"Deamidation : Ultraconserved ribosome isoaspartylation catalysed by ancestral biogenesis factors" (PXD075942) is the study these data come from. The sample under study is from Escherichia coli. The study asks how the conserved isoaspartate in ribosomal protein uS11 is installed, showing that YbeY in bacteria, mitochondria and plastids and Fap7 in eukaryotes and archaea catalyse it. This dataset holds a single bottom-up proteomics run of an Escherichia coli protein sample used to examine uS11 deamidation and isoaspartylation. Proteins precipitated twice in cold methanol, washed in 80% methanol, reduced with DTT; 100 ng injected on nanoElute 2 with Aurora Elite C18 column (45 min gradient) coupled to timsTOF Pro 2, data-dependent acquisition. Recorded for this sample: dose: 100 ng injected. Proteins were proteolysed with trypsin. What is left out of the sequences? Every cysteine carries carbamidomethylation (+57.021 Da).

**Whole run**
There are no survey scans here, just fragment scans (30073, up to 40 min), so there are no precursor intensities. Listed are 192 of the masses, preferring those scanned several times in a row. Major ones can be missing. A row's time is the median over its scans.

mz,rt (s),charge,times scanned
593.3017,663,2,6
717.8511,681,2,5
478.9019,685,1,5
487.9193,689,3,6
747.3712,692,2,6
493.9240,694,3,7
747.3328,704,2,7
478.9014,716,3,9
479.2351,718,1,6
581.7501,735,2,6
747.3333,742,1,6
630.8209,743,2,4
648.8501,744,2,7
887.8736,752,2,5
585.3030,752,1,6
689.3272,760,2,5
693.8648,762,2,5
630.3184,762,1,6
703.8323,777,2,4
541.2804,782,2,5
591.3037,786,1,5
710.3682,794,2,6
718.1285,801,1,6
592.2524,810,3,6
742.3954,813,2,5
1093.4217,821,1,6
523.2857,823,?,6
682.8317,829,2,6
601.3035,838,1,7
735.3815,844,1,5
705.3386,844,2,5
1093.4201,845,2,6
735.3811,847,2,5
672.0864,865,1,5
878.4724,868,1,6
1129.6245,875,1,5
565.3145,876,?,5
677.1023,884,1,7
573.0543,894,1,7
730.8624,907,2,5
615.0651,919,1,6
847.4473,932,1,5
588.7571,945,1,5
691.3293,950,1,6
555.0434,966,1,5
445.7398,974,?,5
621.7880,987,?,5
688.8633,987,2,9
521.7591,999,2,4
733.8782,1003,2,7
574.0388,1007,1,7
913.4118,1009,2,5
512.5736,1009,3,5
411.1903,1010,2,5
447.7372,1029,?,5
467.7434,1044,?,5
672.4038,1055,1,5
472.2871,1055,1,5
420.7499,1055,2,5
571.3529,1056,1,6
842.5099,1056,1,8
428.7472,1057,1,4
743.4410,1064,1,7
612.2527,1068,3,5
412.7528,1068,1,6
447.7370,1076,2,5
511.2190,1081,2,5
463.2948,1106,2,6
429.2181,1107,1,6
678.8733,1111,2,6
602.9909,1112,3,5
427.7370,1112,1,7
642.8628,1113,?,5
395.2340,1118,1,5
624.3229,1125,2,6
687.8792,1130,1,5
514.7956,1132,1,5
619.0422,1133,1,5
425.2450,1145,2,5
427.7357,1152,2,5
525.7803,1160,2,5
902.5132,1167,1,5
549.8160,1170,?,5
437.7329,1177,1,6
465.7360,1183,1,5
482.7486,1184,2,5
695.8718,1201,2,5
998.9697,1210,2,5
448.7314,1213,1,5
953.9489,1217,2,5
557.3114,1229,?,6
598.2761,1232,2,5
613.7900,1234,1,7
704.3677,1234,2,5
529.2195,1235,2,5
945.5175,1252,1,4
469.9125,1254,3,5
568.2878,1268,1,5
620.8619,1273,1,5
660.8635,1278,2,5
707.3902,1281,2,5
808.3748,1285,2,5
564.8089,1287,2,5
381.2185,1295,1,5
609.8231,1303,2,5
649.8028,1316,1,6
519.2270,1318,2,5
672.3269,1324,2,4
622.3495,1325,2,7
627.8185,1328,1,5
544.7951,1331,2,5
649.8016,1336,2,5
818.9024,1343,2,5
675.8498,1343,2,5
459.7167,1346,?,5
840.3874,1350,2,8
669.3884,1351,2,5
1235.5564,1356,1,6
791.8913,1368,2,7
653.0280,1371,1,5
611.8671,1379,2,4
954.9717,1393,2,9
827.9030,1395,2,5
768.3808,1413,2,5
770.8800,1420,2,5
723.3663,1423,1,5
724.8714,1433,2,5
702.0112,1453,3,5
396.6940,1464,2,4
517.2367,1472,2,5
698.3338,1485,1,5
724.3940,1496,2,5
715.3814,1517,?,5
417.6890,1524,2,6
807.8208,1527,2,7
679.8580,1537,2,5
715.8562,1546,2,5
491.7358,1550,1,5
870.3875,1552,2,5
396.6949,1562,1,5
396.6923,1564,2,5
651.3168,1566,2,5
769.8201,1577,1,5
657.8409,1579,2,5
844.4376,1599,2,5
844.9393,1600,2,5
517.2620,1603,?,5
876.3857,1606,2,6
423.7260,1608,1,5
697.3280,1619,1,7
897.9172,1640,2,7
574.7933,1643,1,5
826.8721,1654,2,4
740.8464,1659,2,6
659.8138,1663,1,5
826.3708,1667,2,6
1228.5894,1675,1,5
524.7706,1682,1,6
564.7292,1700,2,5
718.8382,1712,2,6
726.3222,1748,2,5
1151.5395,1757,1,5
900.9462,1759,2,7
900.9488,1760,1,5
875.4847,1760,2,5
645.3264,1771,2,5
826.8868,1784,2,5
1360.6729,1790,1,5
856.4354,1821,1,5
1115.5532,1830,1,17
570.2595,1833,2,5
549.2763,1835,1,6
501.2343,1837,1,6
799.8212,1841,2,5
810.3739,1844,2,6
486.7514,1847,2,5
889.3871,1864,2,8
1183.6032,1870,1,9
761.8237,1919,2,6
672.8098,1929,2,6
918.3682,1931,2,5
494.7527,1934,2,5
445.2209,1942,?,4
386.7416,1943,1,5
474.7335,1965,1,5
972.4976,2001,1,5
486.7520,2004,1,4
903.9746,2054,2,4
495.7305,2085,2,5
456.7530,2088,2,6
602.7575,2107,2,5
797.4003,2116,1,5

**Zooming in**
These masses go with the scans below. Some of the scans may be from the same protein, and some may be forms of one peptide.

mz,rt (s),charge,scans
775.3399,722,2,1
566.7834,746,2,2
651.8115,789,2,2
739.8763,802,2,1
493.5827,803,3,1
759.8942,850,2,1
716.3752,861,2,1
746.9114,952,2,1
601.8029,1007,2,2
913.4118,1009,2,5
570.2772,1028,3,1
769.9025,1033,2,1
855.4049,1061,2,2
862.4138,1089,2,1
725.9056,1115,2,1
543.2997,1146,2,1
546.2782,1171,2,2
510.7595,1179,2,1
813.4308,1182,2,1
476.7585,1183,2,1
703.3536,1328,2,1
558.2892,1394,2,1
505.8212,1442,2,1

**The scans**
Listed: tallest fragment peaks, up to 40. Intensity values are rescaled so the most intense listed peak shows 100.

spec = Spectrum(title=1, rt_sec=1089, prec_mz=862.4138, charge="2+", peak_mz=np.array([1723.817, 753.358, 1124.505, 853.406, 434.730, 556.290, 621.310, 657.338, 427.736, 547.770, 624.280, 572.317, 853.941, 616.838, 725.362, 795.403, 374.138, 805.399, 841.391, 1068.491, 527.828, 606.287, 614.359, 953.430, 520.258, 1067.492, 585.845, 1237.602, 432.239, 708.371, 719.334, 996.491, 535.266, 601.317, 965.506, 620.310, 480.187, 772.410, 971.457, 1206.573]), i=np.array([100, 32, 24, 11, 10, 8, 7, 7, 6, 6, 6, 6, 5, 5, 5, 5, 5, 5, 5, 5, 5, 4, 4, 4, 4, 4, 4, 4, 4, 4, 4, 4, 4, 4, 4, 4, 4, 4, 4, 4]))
First choice: NMQLLGDAQPHTGGER, high
From: ATP-dependent RNA helicase DeaD (deaD, Q8XA87)
Peak labels: 1723.817 -> prec | 753.358 -> y_7 | 1124.505 -> y_11 | 853.406 -> prec-H2O++ | 657.338 -> b_6 | 805.399 -> y_15++ | 1068.491 -> y_10 M+1 | 1067.492 -> y_10 | 1237.602 -> y_12 | 971.457 -> b_9

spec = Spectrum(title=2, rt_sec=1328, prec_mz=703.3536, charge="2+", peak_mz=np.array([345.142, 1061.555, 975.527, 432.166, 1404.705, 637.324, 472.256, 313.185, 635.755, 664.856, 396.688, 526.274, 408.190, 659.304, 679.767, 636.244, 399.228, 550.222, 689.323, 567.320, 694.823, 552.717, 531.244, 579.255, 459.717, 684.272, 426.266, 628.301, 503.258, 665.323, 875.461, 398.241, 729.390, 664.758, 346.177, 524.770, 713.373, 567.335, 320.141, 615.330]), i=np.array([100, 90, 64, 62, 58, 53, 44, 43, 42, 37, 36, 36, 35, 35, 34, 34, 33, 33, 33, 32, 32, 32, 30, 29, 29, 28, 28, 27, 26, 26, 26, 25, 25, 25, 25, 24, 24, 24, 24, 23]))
First choice: VVNIASYQVSPND, very high
From: Small ribosomal subunit protein uS4 (rpsD, P0A7W0)
Peak labels: 345.142 -> y_3 | 1061.555 -> b_10 | 432.166 -> y_4 | 313.185 -> b_3 | 659.304 -> y_6 | 567.320 -> b_6-NH3 | 531.244 -> y_5 | 426.266 -> b_4 | 875.461 -> b_8 | 398.241 -> int. VNIA | 729.390 -> b_7-H2O

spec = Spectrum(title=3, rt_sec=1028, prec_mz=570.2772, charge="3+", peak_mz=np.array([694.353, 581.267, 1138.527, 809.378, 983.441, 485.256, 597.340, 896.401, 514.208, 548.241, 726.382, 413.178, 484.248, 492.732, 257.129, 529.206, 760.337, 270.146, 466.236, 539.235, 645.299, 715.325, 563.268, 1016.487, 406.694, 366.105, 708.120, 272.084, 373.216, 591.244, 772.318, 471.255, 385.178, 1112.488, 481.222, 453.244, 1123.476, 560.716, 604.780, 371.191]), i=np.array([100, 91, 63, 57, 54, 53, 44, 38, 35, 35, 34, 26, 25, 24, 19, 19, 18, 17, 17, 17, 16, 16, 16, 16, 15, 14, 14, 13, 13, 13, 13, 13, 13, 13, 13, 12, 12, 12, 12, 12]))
First choice: VQQQLESSDLDQYR, very high
From: ATP-dependent RNA helicase DeaD (deaD, Q8XA87)
Peak labels: 694.353 -> y_5 | 581.267 -> y_4 | 809.378 -> y_6 | 983.441 -> y_8 | 597.340 -> b_5 | 896.401 -> y_7 | 548.241 -> y_9-NH3++ | 726.382 -> b_6 | 484.248 -> b_4 | 466.236 -> y_3 | 563.268 -> y_4-H2O | 1112.488 -> y_9 | 604.780 -> y_10-NH3++ | 371.191 -> int. QLE

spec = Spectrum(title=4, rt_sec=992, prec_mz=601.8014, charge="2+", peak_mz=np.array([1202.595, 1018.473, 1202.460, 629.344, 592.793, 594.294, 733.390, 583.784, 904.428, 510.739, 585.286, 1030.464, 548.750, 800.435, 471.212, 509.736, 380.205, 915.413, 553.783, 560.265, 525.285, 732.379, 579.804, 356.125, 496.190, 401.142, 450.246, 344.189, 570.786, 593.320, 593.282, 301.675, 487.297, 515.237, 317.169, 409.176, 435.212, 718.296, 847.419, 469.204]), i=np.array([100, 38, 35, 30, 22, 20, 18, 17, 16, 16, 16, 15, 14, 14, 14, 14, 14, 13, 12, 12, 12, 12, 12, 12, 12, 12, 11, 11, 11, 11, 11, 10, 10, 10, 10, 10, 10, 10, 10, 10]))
First choice: ALNGDMNQALR, very high
From: ATP-dependent RNA helicase DeaD (deaD, Q8XA87)
Peak labels: 1202.595 -> prec | 1018.473 -> y_9 | 592.793 -> prec-H2O++ | 904.428 -> y_8 | 471.212 -> b_5 | 509.736 -> y_9++ | 915.413 -> b_9 | 732.379 -> y_6 | 593.282 -> prec-NH3++ | 487.297 -> y_4 | 847.419 -> y_7

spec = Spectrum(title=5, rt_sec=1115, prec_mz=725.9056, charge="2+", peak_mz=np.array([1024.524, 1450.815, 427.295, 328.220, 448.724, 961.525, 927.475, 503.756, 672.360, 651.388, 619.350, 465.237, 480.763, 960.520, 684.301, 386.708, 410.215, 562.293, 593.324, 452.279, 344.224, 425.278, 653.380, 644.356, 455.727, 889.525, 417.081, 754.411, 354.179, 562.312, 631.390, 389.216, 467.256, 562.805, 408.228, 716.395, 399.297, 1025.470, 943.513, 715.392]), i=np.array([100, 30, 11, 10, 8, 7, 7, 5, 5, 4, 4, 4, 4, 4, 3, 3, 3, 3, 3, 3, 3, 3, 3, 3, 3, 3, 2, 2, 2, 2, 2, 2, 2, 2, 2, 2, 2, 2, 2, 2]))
First choice: TLIVPPDAPM[Oxidation]RPK, high
From: ATP-dependent RNA helicase DeaD (deaD, Q8XA87)
Peak labels: 1024.524 -> y_9 | 1450.815 -> prec | 427.295 -> b_4 | 328.220 -> b_3 | 927.475 -> y_8 | 503.756 -> y_9-H2O++ | 960.520 -> y_9-CH4SO | 562.293 -> y_10++ | 644.356 -> y_5 | 455.727 -> y_8-NH3++ | 399.297 -> a_4 | 715.392 -> y_6

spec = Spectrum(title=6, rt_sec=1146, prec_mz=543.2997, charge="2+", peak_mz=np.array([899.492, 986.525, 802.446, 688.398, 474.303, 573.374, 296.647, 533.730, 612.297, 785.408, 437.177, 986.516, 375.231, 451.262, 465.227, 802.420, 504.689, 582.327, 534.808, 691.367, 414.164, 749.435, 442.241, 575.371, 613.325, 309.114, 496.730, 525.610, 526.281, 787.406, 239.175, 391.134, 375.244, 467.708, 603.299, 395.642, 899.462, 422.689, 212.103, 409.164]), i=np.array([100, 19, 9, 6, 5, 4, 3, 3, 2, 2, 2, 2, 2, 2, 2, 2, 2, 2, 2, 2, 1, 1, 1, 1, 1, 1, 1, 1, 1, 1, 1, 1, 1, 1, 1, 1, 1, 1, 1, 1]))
First choice: VSPNDVVSIR, very high
From: Small ribosomal subunit protein uS4 (rpsD, P0A7W0)
Peak labels: 899.492 -> y_8 | 986.525 -> y_9 | 802.446 -> y_7 | 688.398 -> y_6 | 474.303 -> y_4 | 573.374 -> y_5 | 612.297 -> b_6 | 785.408 -> y_7-NH3 | 375.231 -> y_3 | 414.164 -> int. SPND | 212.103 -> int. PN

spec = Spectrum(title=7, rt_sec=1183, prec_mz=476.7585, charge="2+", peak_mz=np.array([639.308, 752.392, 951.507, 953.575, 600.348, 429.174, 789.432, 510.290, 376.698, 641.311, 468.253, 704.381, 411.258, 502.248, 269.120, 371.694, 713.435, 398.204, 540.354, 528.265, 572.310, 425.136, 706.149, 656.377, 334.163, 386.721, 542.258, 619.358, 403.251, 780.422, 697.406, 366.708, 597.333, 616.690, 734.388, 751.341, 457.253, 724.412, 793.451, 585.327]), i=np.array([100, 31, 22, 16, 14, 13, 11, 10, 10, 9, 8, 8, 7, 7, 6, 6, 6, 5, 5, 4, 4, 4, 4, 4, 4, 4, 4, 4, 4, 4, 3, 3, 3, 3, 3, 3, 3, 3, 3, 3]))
First choice: TVLPIGESH, very high
From: Succinate-acetate/proton symporter SatP (satP, P0AC99)
Peak labels: 639.308 -> y_6 | 752.392 -> y_7 | 429.174 -> y_4 | 376.698 -> y_7++ | 468.253 -> prec-NH3++ | 411.258 -> b_4 | 542.258 -> y_5 | 734.388 -> y_7-H2O

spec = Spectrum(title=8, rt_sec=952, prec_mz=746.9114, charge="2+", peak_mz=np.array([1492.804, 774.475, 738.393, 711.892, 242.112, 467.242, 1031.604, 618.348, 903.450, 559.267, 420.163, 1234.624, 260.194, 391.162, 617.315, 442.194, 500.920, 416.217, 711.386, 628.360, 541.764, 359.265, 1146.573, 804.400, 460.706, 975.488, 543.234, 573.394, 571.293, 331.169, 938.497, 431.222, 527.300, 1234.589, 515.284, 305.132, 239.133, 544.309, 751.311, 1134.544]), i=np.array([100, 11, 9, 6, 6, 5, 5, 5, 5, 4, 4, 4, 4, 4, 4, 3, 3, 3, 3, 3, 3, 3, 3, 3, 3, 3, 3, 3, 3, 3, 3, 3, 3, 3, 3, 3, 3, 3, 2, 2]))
First choice: ASTAMEKSNTIVLK, high
From: Large ribosomal subunit protein uL23 (rplW, P0ADZ2)
Peak labels: 1492.804 -> prec | 774.475 -> y_7 | 738.393 -> prec-NH3++ | 242.112 -> b_3-H2O | 1031.604 -> y_9 | 559.267 -> b_11-NH3++ | 260.194 -> y_2 | 391.162 -> int. STAM | 617.315 -> b_12++ | 711.386 -> y_13++ | 359.265 -> y_3 | 460.706 -> b_9++ | 573.394 -> y_5 | 431.222 -> int. KSNT | 1134.544 -> b_11

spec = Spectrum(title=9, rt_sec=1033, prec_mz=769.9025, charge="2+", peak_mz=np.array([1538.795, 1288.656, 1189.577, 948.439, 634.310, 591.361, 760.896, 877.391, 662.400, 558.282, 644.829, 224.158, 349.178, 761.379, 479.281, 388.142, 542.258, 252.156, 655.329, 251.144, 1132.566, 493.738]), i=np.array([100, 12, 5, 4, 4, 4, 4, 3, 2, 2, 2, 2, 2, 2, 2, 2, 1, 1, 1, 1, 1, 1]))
First choice: HIVGAIANEGDISSR, very high
From: ATP-dependent RNA helicase DeaD (deaD, Q8XA87)
Peak labels: 1538.795 -> prec | 1288.656 -> y_13 | 1189.577 -> y_12 | 948.439 -> y_9 | 634.310 -> y_6 | 591.361 -> b_6 | 760.896 -> prec-H2O++ | 877.391 -> y_8 | 662.400 -> b_7 | 644.829 -> y_13++ | 349.178 -> y_3 | 761.379 -> prec-NH3++ | 1132.566 -> y_11

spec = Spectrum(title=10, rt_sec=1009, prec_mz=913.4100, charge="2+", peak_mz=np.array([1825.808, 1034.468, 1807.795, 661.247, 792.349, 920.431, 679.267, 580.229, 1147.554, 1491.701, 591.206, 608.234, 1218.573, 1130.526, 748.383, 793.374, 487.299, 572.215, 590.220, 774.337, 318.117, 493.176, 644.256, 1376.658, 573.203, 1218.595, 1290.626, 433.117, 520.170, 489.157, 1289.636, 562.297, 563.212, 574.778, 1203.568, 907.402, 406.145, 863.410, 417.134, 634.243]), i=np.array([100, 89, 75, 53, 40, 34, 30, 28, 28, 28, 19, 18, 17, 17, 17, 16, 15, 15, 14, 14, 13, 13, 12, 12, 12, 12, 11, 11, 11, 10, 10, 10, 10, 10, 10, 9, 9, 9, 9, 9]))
First choice: NGYN[Deamidated]SAALNGDM[Oxidation]NQALR, low or N[Deamidated]GYNSAALNGDM[Oxidation]NQALR, very low
These differ only in where the modification sits.
From: ATP-dependent RNA helicase DeaD (deaD, Q8XA87)
Peak labels under the best match: 1034.468 -> y_9 | 661.247 -> b_7-H2O | 792.349 -> b_8 | 920.431 -> y_8 | 679.267 -> b_7 | 1147.554 -> y_10 | 1491.701 -> y_14 | 591.206 -> b_6-NH3 | 608.234 -> b_6 | 1130.526 -> y_10-NH3 | 748.383 -> y_6 | 487.299 -> y_4 | 590.220 -> b_6-H2O | 774.337 -> b_8-H2O | 1376.658 -> y_13 | 1218.595 -> y_11 | 520.170 -> b_5-NH3 | 1289.636 -> y_12 | 863.410 -> y_7

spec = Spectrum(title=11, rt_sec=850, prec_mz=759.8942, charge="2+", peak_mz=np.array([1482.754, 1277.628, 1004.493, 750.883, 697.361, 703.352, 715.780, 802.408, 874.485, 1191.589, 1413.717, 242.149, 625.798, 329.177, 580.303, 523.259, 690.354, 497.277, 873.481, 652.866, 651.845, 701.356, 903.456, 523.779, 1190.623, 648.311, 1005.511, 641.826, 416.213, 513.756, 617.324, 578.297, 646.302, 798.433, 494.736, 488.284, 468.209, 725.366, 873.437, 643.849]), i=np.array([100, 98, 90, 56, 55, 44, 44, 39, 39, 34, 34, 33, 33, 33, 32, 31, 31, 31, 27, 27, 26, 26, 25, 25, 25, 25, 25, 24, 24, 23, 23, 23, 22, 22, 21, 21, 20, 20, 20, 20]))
First choice: IQSSVTTRPDISQS, very high
From: ATP-dependent RNA helicase DeaD (deaD, Q8XA87)
Peak labels: 1277.628 -> y_12 | 1004.493 -> y_9 | 750.883 -> prec-H2O++ | 703.352 -> y_13++ | 802.408 -> y_7 | 1413.717 -> b_13 | 242.149 -> b_2 | 329.177 -> b_3 | 497.277 -> b_5-H2O | 873.481 -> b_8 | 903.456 -> y_8 | 1190.623 -> y_11 | 416.213 -> b_4 | 646.302 -> y_6

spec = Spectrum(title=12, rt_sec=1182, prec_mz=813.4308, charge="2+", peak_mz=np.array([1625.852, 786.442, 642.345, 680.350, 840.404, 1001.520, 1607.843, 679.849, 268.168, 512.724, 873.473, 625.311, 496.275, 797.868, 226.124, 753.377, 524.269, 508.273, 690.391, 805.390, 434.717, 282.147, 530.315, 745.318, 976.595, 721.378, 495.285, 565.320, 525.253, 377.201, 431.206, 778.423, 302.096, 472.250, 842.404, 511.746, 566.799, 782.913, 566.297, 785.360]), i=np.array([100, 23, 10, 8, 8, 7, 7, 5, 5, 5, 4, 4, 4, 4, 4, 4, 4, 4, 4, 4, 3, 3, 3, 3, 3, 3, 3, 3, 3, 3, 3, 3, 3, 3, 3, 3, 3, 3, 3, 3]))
First choice: APVLDEQSPVQVTSR, high
From: Ferredoxin-type protein NapH (napH, P33934)
Peak labels: 786.442 -> y_7 | 680.350 -> y_12++ M+1 | 840.404 -> b_8 | 1001.520 -> y_9 | 679.849 -> y_12++ | 268.168 -> b_3 | 873.473 -> y_8 | 625.311 -> b_6 | 496.275 -> b_5 | 753.377 -> b_7

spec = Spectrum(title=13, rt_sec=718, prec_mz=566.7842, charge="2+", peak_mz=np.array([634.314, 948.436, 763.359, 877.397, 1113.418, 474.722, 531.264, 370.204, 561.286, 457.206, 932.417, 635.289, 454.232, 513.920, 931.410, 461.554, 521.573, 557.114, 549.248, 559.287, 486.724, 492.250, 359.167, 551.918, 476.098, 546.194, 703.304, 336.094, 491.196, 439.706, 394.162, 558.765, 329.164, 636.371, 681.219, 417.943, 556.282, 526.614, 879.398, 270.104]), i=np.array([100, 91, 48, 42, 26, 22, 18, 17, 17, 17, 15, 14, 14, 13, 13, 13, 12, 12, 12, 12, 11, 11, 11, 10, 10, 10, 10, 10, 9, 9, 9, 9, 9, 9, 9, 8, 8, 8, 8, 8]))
Against scan 9, this peptide measures about 406.24 Da lighter. Recurring here: that scan's y_6, y_8 and y_9.
First choice: AIANEGDISSR, very high
From: ATP-dependent RNA helicase DeaD (deaD, Q8XA87)
Peak labels: 634.314 -> y_6 | 948.436 -> y_9 | 763.359 -> y_7 | 877.397 -> y_8 | 474.722 -> y_9++ | 531.264 -> y_10++ | 370.204 -> b_4 | 931.410 -> y_9-NH3 | 559.287 -> y_5-H2O

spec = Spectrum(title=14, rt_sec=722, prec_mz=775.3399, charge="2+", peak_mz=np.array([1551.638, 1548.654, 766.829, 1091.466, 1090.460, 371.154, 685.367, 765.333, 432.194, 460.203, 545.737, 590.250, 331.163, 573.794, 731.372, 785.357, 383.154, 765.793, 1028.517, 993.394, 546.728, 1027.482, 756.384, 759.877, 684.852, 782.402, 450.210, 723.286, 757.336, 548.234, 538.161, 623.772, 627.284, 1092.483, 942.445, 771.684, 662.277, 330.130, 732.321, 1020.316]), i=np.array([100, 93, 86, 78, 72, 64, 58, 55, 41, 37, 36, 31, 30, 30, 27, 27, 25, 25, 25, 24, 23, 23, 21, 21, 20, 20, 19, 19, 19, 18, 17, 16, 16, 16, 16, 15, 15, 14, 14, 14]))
First choice: AETASPEVM[Oxidation]ADCPR, high
From: Quinoprotein glucose dehydrogenase (gcd, P15877)
Peak labels: 766.829 -> prec-NH3++ | 1091.466 -> y_9 M+1 | 1090.460 -> y_9 | 432.194 -> y_3 | 460.203 -> b_5 | 545.737 -> y_9++ | 785.357 -> b_8 | 993.394 -> y_8

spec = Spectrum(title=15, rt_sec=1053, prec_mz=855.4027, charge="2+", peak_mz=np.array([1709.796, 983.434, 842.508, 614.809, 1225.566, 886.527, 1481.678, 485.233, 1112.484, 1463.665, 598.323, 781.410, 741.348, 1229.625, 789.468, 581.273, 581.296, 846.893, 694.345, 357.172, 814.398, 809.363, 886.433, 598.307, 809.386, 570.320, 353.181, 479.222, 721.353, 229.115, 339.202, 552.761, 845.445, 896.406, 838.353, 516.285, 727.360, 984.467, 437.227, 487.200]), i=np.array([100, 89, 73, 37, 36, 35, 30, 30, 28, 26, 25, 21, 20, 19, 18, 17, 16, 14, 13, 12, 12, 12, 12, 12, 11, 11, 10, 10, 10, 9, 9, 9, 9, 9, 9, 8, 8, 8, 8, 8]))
Compared with scan 3, this peptide measures about 0.98 Da heavier. The peaks in common include that scan's y_4, y_5, y_6, y_7, y_8 and y_9. Shifted by that mass: that scan's b_4 to 485.233, b_5 to 598.323, b_6 to 727.360.
First choice: VQ[Deamidated]QQLESSDLDQYR, very high
From: ATP-dependent RNA helicase DeaD (deaD, Q8XA87)
Peak labels: 1709.796 -> prec | 983.434 -> y_8 | 1225.566 -> y_10 | 1481.678 -> y_12 | 485.233 -> b_4 | 1112.484 -> y_9 | 1463.665 -> y_12-H2O | 598.323 -> b_5 | 741.348 -> y_12++ | 581.273 -> y_4 | 581.296 -> b_5-NH3 | 846.893 -> prec-NH3++ | 694.345 -> y_5 | 357.172 -> b_3 | 814.398 -> b_7 | 809.386 -> y_6 | 570.320 -> a_5 | 229.115 -> b_2 | 896.406 -> y_7 | 727.360 -> b_6

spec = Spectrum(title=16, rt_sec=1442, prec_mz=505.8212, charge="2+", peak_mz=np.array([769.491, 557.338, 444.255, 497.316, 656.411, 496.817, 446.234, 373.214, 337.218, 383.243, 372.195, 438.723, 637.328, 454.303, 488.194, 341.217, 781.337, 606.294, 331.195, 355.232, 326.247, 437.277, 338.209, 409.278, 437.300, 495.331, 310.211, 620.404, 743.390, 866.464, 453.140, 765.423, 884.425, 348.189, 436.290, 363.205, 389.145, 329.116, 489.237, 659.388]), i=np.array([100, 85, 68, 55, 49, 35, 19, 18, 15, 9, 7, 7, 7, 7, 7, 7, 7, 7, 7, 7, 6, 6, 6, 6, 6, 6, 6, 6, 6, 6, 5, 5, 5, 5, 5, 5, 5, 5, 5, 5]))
First choice: QILVLAPTR, very high
From: ATP-dependent RNA helicase DeaD (deaD, Q8XA87)
Peak labels: 769.491 -> y_7 | 557.338 -> y_5 | 444.255 -> y_4 | 656.411 -> y_6 | 496.817 -> prec-H2O++ | 373.214 -> y_3 | 337.218 -> b_3-H2O | 454.303 -> b_4 | 355.232 -> b_3 | 437.277 -> b_4-NH3 | 338.209 -> b_3-NH3 | 620.404 -> b_6-H2O | 436.290 -> b_4-H2O

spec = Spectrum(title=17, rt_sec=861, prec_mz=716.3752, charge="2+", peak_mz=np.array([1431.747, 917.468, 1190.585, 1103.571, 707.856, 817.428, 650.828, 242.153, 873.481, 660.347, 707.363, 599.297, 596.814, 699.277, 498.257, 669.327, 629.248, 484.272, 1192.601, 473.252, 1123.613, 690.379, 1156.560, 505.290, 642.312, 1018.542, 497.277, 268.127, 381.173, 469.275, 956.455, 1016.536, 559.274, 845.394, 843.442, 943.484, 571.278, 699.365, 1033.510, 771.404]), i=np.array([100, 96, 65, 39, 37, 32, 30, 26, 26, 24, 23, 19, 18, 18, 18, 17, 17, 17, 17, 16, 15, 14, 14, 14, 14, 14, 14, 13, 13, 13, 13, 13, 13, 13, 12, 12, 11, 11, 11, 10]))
Relative to scan 11, the neutral mass is about 87.04 Da lighter. The peaks in common include scan 11's b_2 and b_8. Shifted by that mass: scan 11's y_6 to 559.274 (y_5 here), y_9 to 917.468 (y_8 here), y_11 to 1103.571 (y_10 here), y_12 to 1190.585 (y_11 here).
First choice: IQSSVTTRPDISQ, high
From: ATP-dependent RNA helicase DeaD (deaD, Q8XA87)
Peak labels: 1431.747 -> prec | 917.468 -> y_8 | 1190.585 -> y_11 | 1103.571 -> y_10 | 707.856 -> prec-NH3++ | 650.828 -> y_12-H2O++ | 242.153 -> b_2 | 873.481 -> b_8 | 707.363 -> prec-H2O++ | 599.297 -> b_6-NH3 | 498.257 -> b_5-NH3 | 497.277 -> b_5-H2O | 1016.536 -> y_9 | 559.274 -> y_5 | 699.365 -> b_7-H2O

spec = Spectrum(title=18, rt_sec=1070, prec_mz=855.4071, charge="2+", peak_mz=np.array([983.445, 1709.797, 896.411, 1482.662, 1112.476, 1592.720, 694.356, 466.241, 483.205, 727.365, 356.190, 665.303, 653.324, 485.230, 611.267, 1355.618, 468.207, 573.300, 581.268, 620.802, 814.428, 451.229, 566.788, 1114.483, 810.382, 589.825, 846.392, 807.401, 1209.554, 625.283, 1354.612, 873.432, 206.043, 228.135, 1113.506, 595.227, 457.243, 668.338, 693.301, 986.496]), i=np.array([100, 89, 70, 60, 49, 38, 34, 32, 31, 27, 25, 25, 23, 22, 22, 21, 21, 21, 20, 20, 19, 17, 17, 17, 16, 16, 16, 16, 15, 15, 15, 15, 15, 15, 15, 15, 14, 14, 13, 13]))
The same precursor as scan 15 and at about the same time. A modification may sit on another residue here, which would move the fragments between the two sites. Recurring here: that scan's b_4, b_6, y_4, y_5, y_7, y_8 and y_9.
First choice: VQQQ[Deamidated]LESSDLDQYR, very high
From: ATP-dependent RNA helicase DeaD (deaD, Q8XA87)
Peak labels: 983.445 -> y_8 | 1709.797 -> prec | 896.411 -> y_7 | 1482.662 -> y_12 | 1112.476 -> y_9 | 1592.720 -> y_13-H2O | 694.356 -> y_5 | 466.241 -> y_3 | 727.365 -> b_6 | 356.190 -> b_3 | 485.230 -> b_4 | 1355.618 -> b_12-NH3 | 468.207 -> b_4-NH3 | 581.268 -> y_4 | 846.392 -> prec-H2O++ | 1354.612 -> y_11 | 228.135 -> b_2 | 457.243 -> a_4

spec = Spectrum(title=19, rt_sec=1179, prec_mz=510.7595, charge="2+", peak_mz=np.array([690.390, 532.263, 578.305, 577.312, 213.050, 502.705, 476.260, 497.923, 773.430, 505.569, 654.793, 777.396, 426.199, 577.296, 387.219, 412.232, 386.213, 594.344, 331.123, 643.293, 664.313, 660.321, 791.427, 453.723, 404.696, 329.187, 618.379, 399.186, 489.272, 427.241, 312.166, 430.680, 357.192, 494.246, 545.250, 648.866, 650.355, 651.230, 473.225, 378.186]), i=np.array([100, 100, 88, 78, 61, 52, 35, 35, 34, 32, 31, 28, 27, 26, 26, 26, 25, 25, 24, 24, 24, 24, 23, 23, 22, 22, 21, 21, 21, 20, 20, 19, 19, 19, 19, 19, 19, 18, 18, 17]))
First choice: DNTLTFGPR, very high
From: Large ribosomal subunit protein uL6 (rplF, P0AG57)
Peak labels: 690.390 -> y_6 | 577.312 -> y_5 | 213.050 -> b_2-NH3 | 476.260 -> y_4 | 773.430 -> y_7-H2O | 426.199 -> b_4-H2O | 387.219 -> y_7-H2O++ | 331.123 -> b_3 | 791.427 -> y_7 | 329.187 -> y_3 | 312.166 -> y_3-NH3 | 545.250 -> b_5

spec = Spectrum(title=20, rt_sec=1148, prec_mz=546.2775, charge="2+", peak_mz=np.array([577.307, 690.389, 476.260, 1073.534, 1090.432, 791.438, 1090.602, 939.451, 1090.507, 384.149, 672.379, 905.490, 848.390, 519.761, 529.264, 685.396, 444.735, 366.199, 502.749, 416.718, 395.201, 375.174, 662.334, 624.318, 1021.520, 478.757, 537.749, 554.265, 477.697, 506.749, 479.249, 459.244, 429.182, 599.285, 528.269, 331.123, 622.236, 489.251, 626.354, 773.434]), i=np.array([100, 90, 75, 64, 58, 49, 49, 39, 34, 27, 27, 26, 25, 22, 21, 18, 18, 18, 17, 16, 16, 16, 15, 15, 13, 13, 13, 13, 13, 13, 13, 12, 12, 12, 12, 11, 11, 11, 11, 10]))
Relative to scan 19, this peptide measures about 71.04 Da heavier. Shared peaks include scan 19's y_4, y_5, y_6 and y_7.
First choice: ADNTLTFGPR, very high
From: Large ribosomal subunit protein uL6 (rplF, P0AG57)
Peak labels: 577.307 -> y_5 | 690.389 -> y_6 | 476.260 -> y_4 | 791.438 -> y_7 | 384.149 -> b_4-H2O | 672.379 -> y_6-H2O | 444.735 -> y_8-NH3++ | 331.123 -> int. DNT | 773.434 -> y_7-H2O

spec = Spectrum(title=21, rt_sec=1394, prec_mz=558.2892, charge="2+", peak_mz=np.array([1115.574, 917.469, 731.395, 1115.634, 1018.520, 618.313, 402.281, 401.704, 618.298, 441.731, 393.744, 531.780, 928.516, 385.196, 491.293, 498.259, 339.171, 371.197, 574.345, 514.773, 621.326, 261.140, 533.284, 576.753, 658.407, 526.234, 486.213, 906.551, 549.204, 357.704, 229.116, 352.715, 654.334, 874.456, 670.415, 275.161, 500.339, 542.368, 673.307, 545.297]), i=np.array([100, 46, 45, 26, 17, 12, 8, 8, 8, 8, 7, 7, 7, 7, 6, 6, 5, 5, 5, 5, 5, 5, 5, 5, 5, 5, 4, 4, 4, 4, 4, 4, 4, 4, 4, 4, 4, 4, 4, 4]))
First choice: PTWLEVDAGK, moderate
From: Small ribosomal subunit protein uS4 (rpsD, P0A7W0), if the peptide is right
Peak labels: 1115.574 -> prec | 917.469 -> y_8 | 731.395 -> y_7 | 1018.520 -> y_9 | 618.313 -> y_6

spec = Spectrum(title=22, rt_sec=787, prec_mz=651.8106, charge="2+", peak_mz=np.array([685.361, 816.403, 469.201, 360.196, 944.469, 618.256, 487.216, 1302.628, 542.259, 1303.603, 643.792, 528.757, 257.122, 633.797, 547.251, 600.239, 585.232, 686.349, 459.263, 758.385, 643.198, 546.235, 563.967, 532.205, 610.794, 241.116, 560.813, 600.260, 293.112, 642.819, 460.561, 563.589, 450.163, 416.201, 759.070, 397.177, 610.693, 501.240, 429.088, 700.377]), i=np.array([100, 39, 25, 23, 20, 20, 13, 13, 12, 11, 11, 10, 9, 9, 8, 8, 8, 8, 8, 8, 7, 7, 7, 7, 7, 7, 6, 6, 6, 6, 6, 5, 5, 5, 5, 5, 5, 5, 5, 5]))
First choice: ETQQMPEVGQR, very high
From: Cytochrome c-type biogenesis protein CcmE (ccmE, P69492)
Peak labels: 685.361 -> y_6 | 816.403 -> y_7 | 469.201 -> b_4-H2O | 360.196 -> y_3 | 944.469 -> y_8 | 618.256 -> b_5 | 487.216 -> b_4 | 257.122 -> int. QQ | 600.239 -> b_5-H2O | 459.263 -> y_4

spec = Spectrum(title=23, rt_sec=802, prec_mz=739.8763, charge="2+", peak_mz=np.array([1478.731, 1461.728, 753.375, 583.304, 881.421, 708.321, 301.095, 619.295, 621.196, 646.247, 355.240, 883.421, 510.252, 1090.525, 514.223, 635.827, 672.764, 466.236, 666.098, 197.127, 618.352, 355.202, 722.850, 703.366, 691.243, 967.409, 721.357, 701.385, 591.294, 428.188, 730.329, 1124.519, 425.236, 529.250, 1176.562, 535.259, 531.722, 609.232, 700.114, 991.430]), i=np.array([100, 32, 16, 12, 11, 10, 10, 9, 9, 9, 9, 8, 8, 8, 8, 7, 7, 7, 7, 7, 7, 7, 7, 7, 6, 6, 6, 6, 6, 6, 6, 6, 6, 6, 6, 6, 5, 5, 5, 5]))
First choice: QLLGDAQPHTGGER, low
From: ATP-dependent RNA helicase DeaD (deaD, Q8XA87), if the peptide is right
Peak labels: 753.375 -> y_7 | 881.421 -> y_8 | 619.295 -> y_12++ | 355.240 -> b_3 | 510.252 -> b_5-NH3 | 1124.519 -> y_11

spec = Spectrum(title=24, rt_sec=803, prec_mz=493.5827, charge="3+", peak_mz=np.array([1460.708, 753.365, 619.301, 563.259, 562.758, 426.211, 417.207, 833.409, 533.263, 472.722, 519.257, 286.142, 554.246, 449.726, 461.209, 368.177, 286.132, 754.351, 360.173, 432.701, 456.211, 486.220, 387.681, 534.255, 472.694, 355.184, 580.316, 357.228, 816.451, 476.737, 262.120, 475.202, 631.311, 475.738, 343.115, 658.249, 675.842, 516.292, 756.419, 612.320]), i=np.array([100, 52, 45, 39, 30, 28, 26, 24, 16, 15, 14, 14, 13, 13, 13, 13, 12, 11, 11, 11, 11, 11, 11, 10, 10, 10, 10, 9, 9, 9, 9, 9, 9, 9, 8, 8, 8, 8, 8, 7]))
First choice: QLLGDAQPHTGGER, very high
From: ATP-dependent RNA helicase DeaD (deaD, Q8XA87)
Peak labels: 753.365 -> y_7 | 619.301 -> y_12++ | 563.259 -> y_11++ M+1 | 562.758 -> y_11++ | 519.257 -> y_5 | 286.142 -> int. LGD | 554.246 -> y_11-NH3++ | 368.177 -> y_7-H2O++ | 432.701 -> y_8-NH3++ | 534.255 -> y_10++ | 580.316 -> b_6-H2O | 476.737 -> y_9++ | 675.842 -> y_13++

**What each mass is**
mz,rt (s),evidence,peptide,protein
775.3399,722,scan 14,AETASPEVM[Oxidation]ADCPR,gcd
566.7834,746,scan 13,AIANEGDISSR,deaD
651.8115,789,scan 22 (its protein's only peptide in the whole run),ETQQMPEVGQR,ccmE (rests on one peptide)
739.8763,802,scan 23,QLLGDAQPHTGGER (uncertain),"deaD, if the peptide is right"
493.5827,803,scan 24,QLLGDAQPHTGGER,deaD
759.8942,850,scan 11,IQSSVTTRPDISQS,deaD
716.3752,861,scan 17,IQSSVTTRPDISQ,deaD
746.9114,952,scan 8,ASTAMEKSNTIVLK,rplW
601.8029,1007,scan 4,ALNGDMNQALR,deaD
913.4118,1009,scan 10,NGYN[Deamidated]SAALNGDM[Oxidation]NQALR (site uncertain),deaD
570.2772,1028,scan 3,VQQQLESSDLDQYR,deaD
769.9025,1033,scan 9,HIVGAIANEGDISSR,deaD
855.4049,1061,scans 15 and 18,VQQQ[Deamidated]LESSDLDQYR,deaD
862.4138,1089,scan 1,NMQLLGDAQPHTGGER,deaD
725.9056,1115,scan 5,TLIVPPDAPM[Oxidation]RPK,deaD
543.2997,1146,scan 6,VSPNDVVSIR,rpsD
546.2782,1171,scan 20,ADNTLTFGPR,rplF
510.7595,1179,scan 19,DNTLTFGPR,rplF
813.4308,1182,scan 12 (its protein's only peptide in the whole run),APVLDEQSPVQVTSR,napH (rests on one peptide)
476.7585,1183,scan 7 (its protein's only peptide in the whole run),TVLPIGESH,satP (rests on one peptide)
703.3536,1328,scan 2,VVNIASYQVSPND,rpsD
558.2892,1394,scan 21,PTWLEVDAGK (uncertain),"rpsD, if the peptide is right"
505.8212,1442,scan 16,QILVLAPTR,deaD

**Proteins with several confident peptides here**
- Scans 1, 3, 4, 5, 9, 10, 11, 13, 15, 16, 17, 18 and 24: 11 peptides of ATP-dependent RNA helicase DeaD (deaD, Q8XA87). These scans cover residues 76-84, 210-223, 268-284, 391-404, 437-449, 503-517 and 556-571 of its 629 residues. Scan 23 may belong here too.
- Scans 2 and 6: 2 peptides of Small ribosomal subunit protein uS4 (rpsD, P0A7W0). These scans cover residues 129-146 of its 206 residues. Scan 21 may belong here too.
- Scans 19 and 20: 2 peptides of Large ribosomal subunit protein uL6 (rplF, P0AG57). These scans cover residues 46-55 of its 177 residues.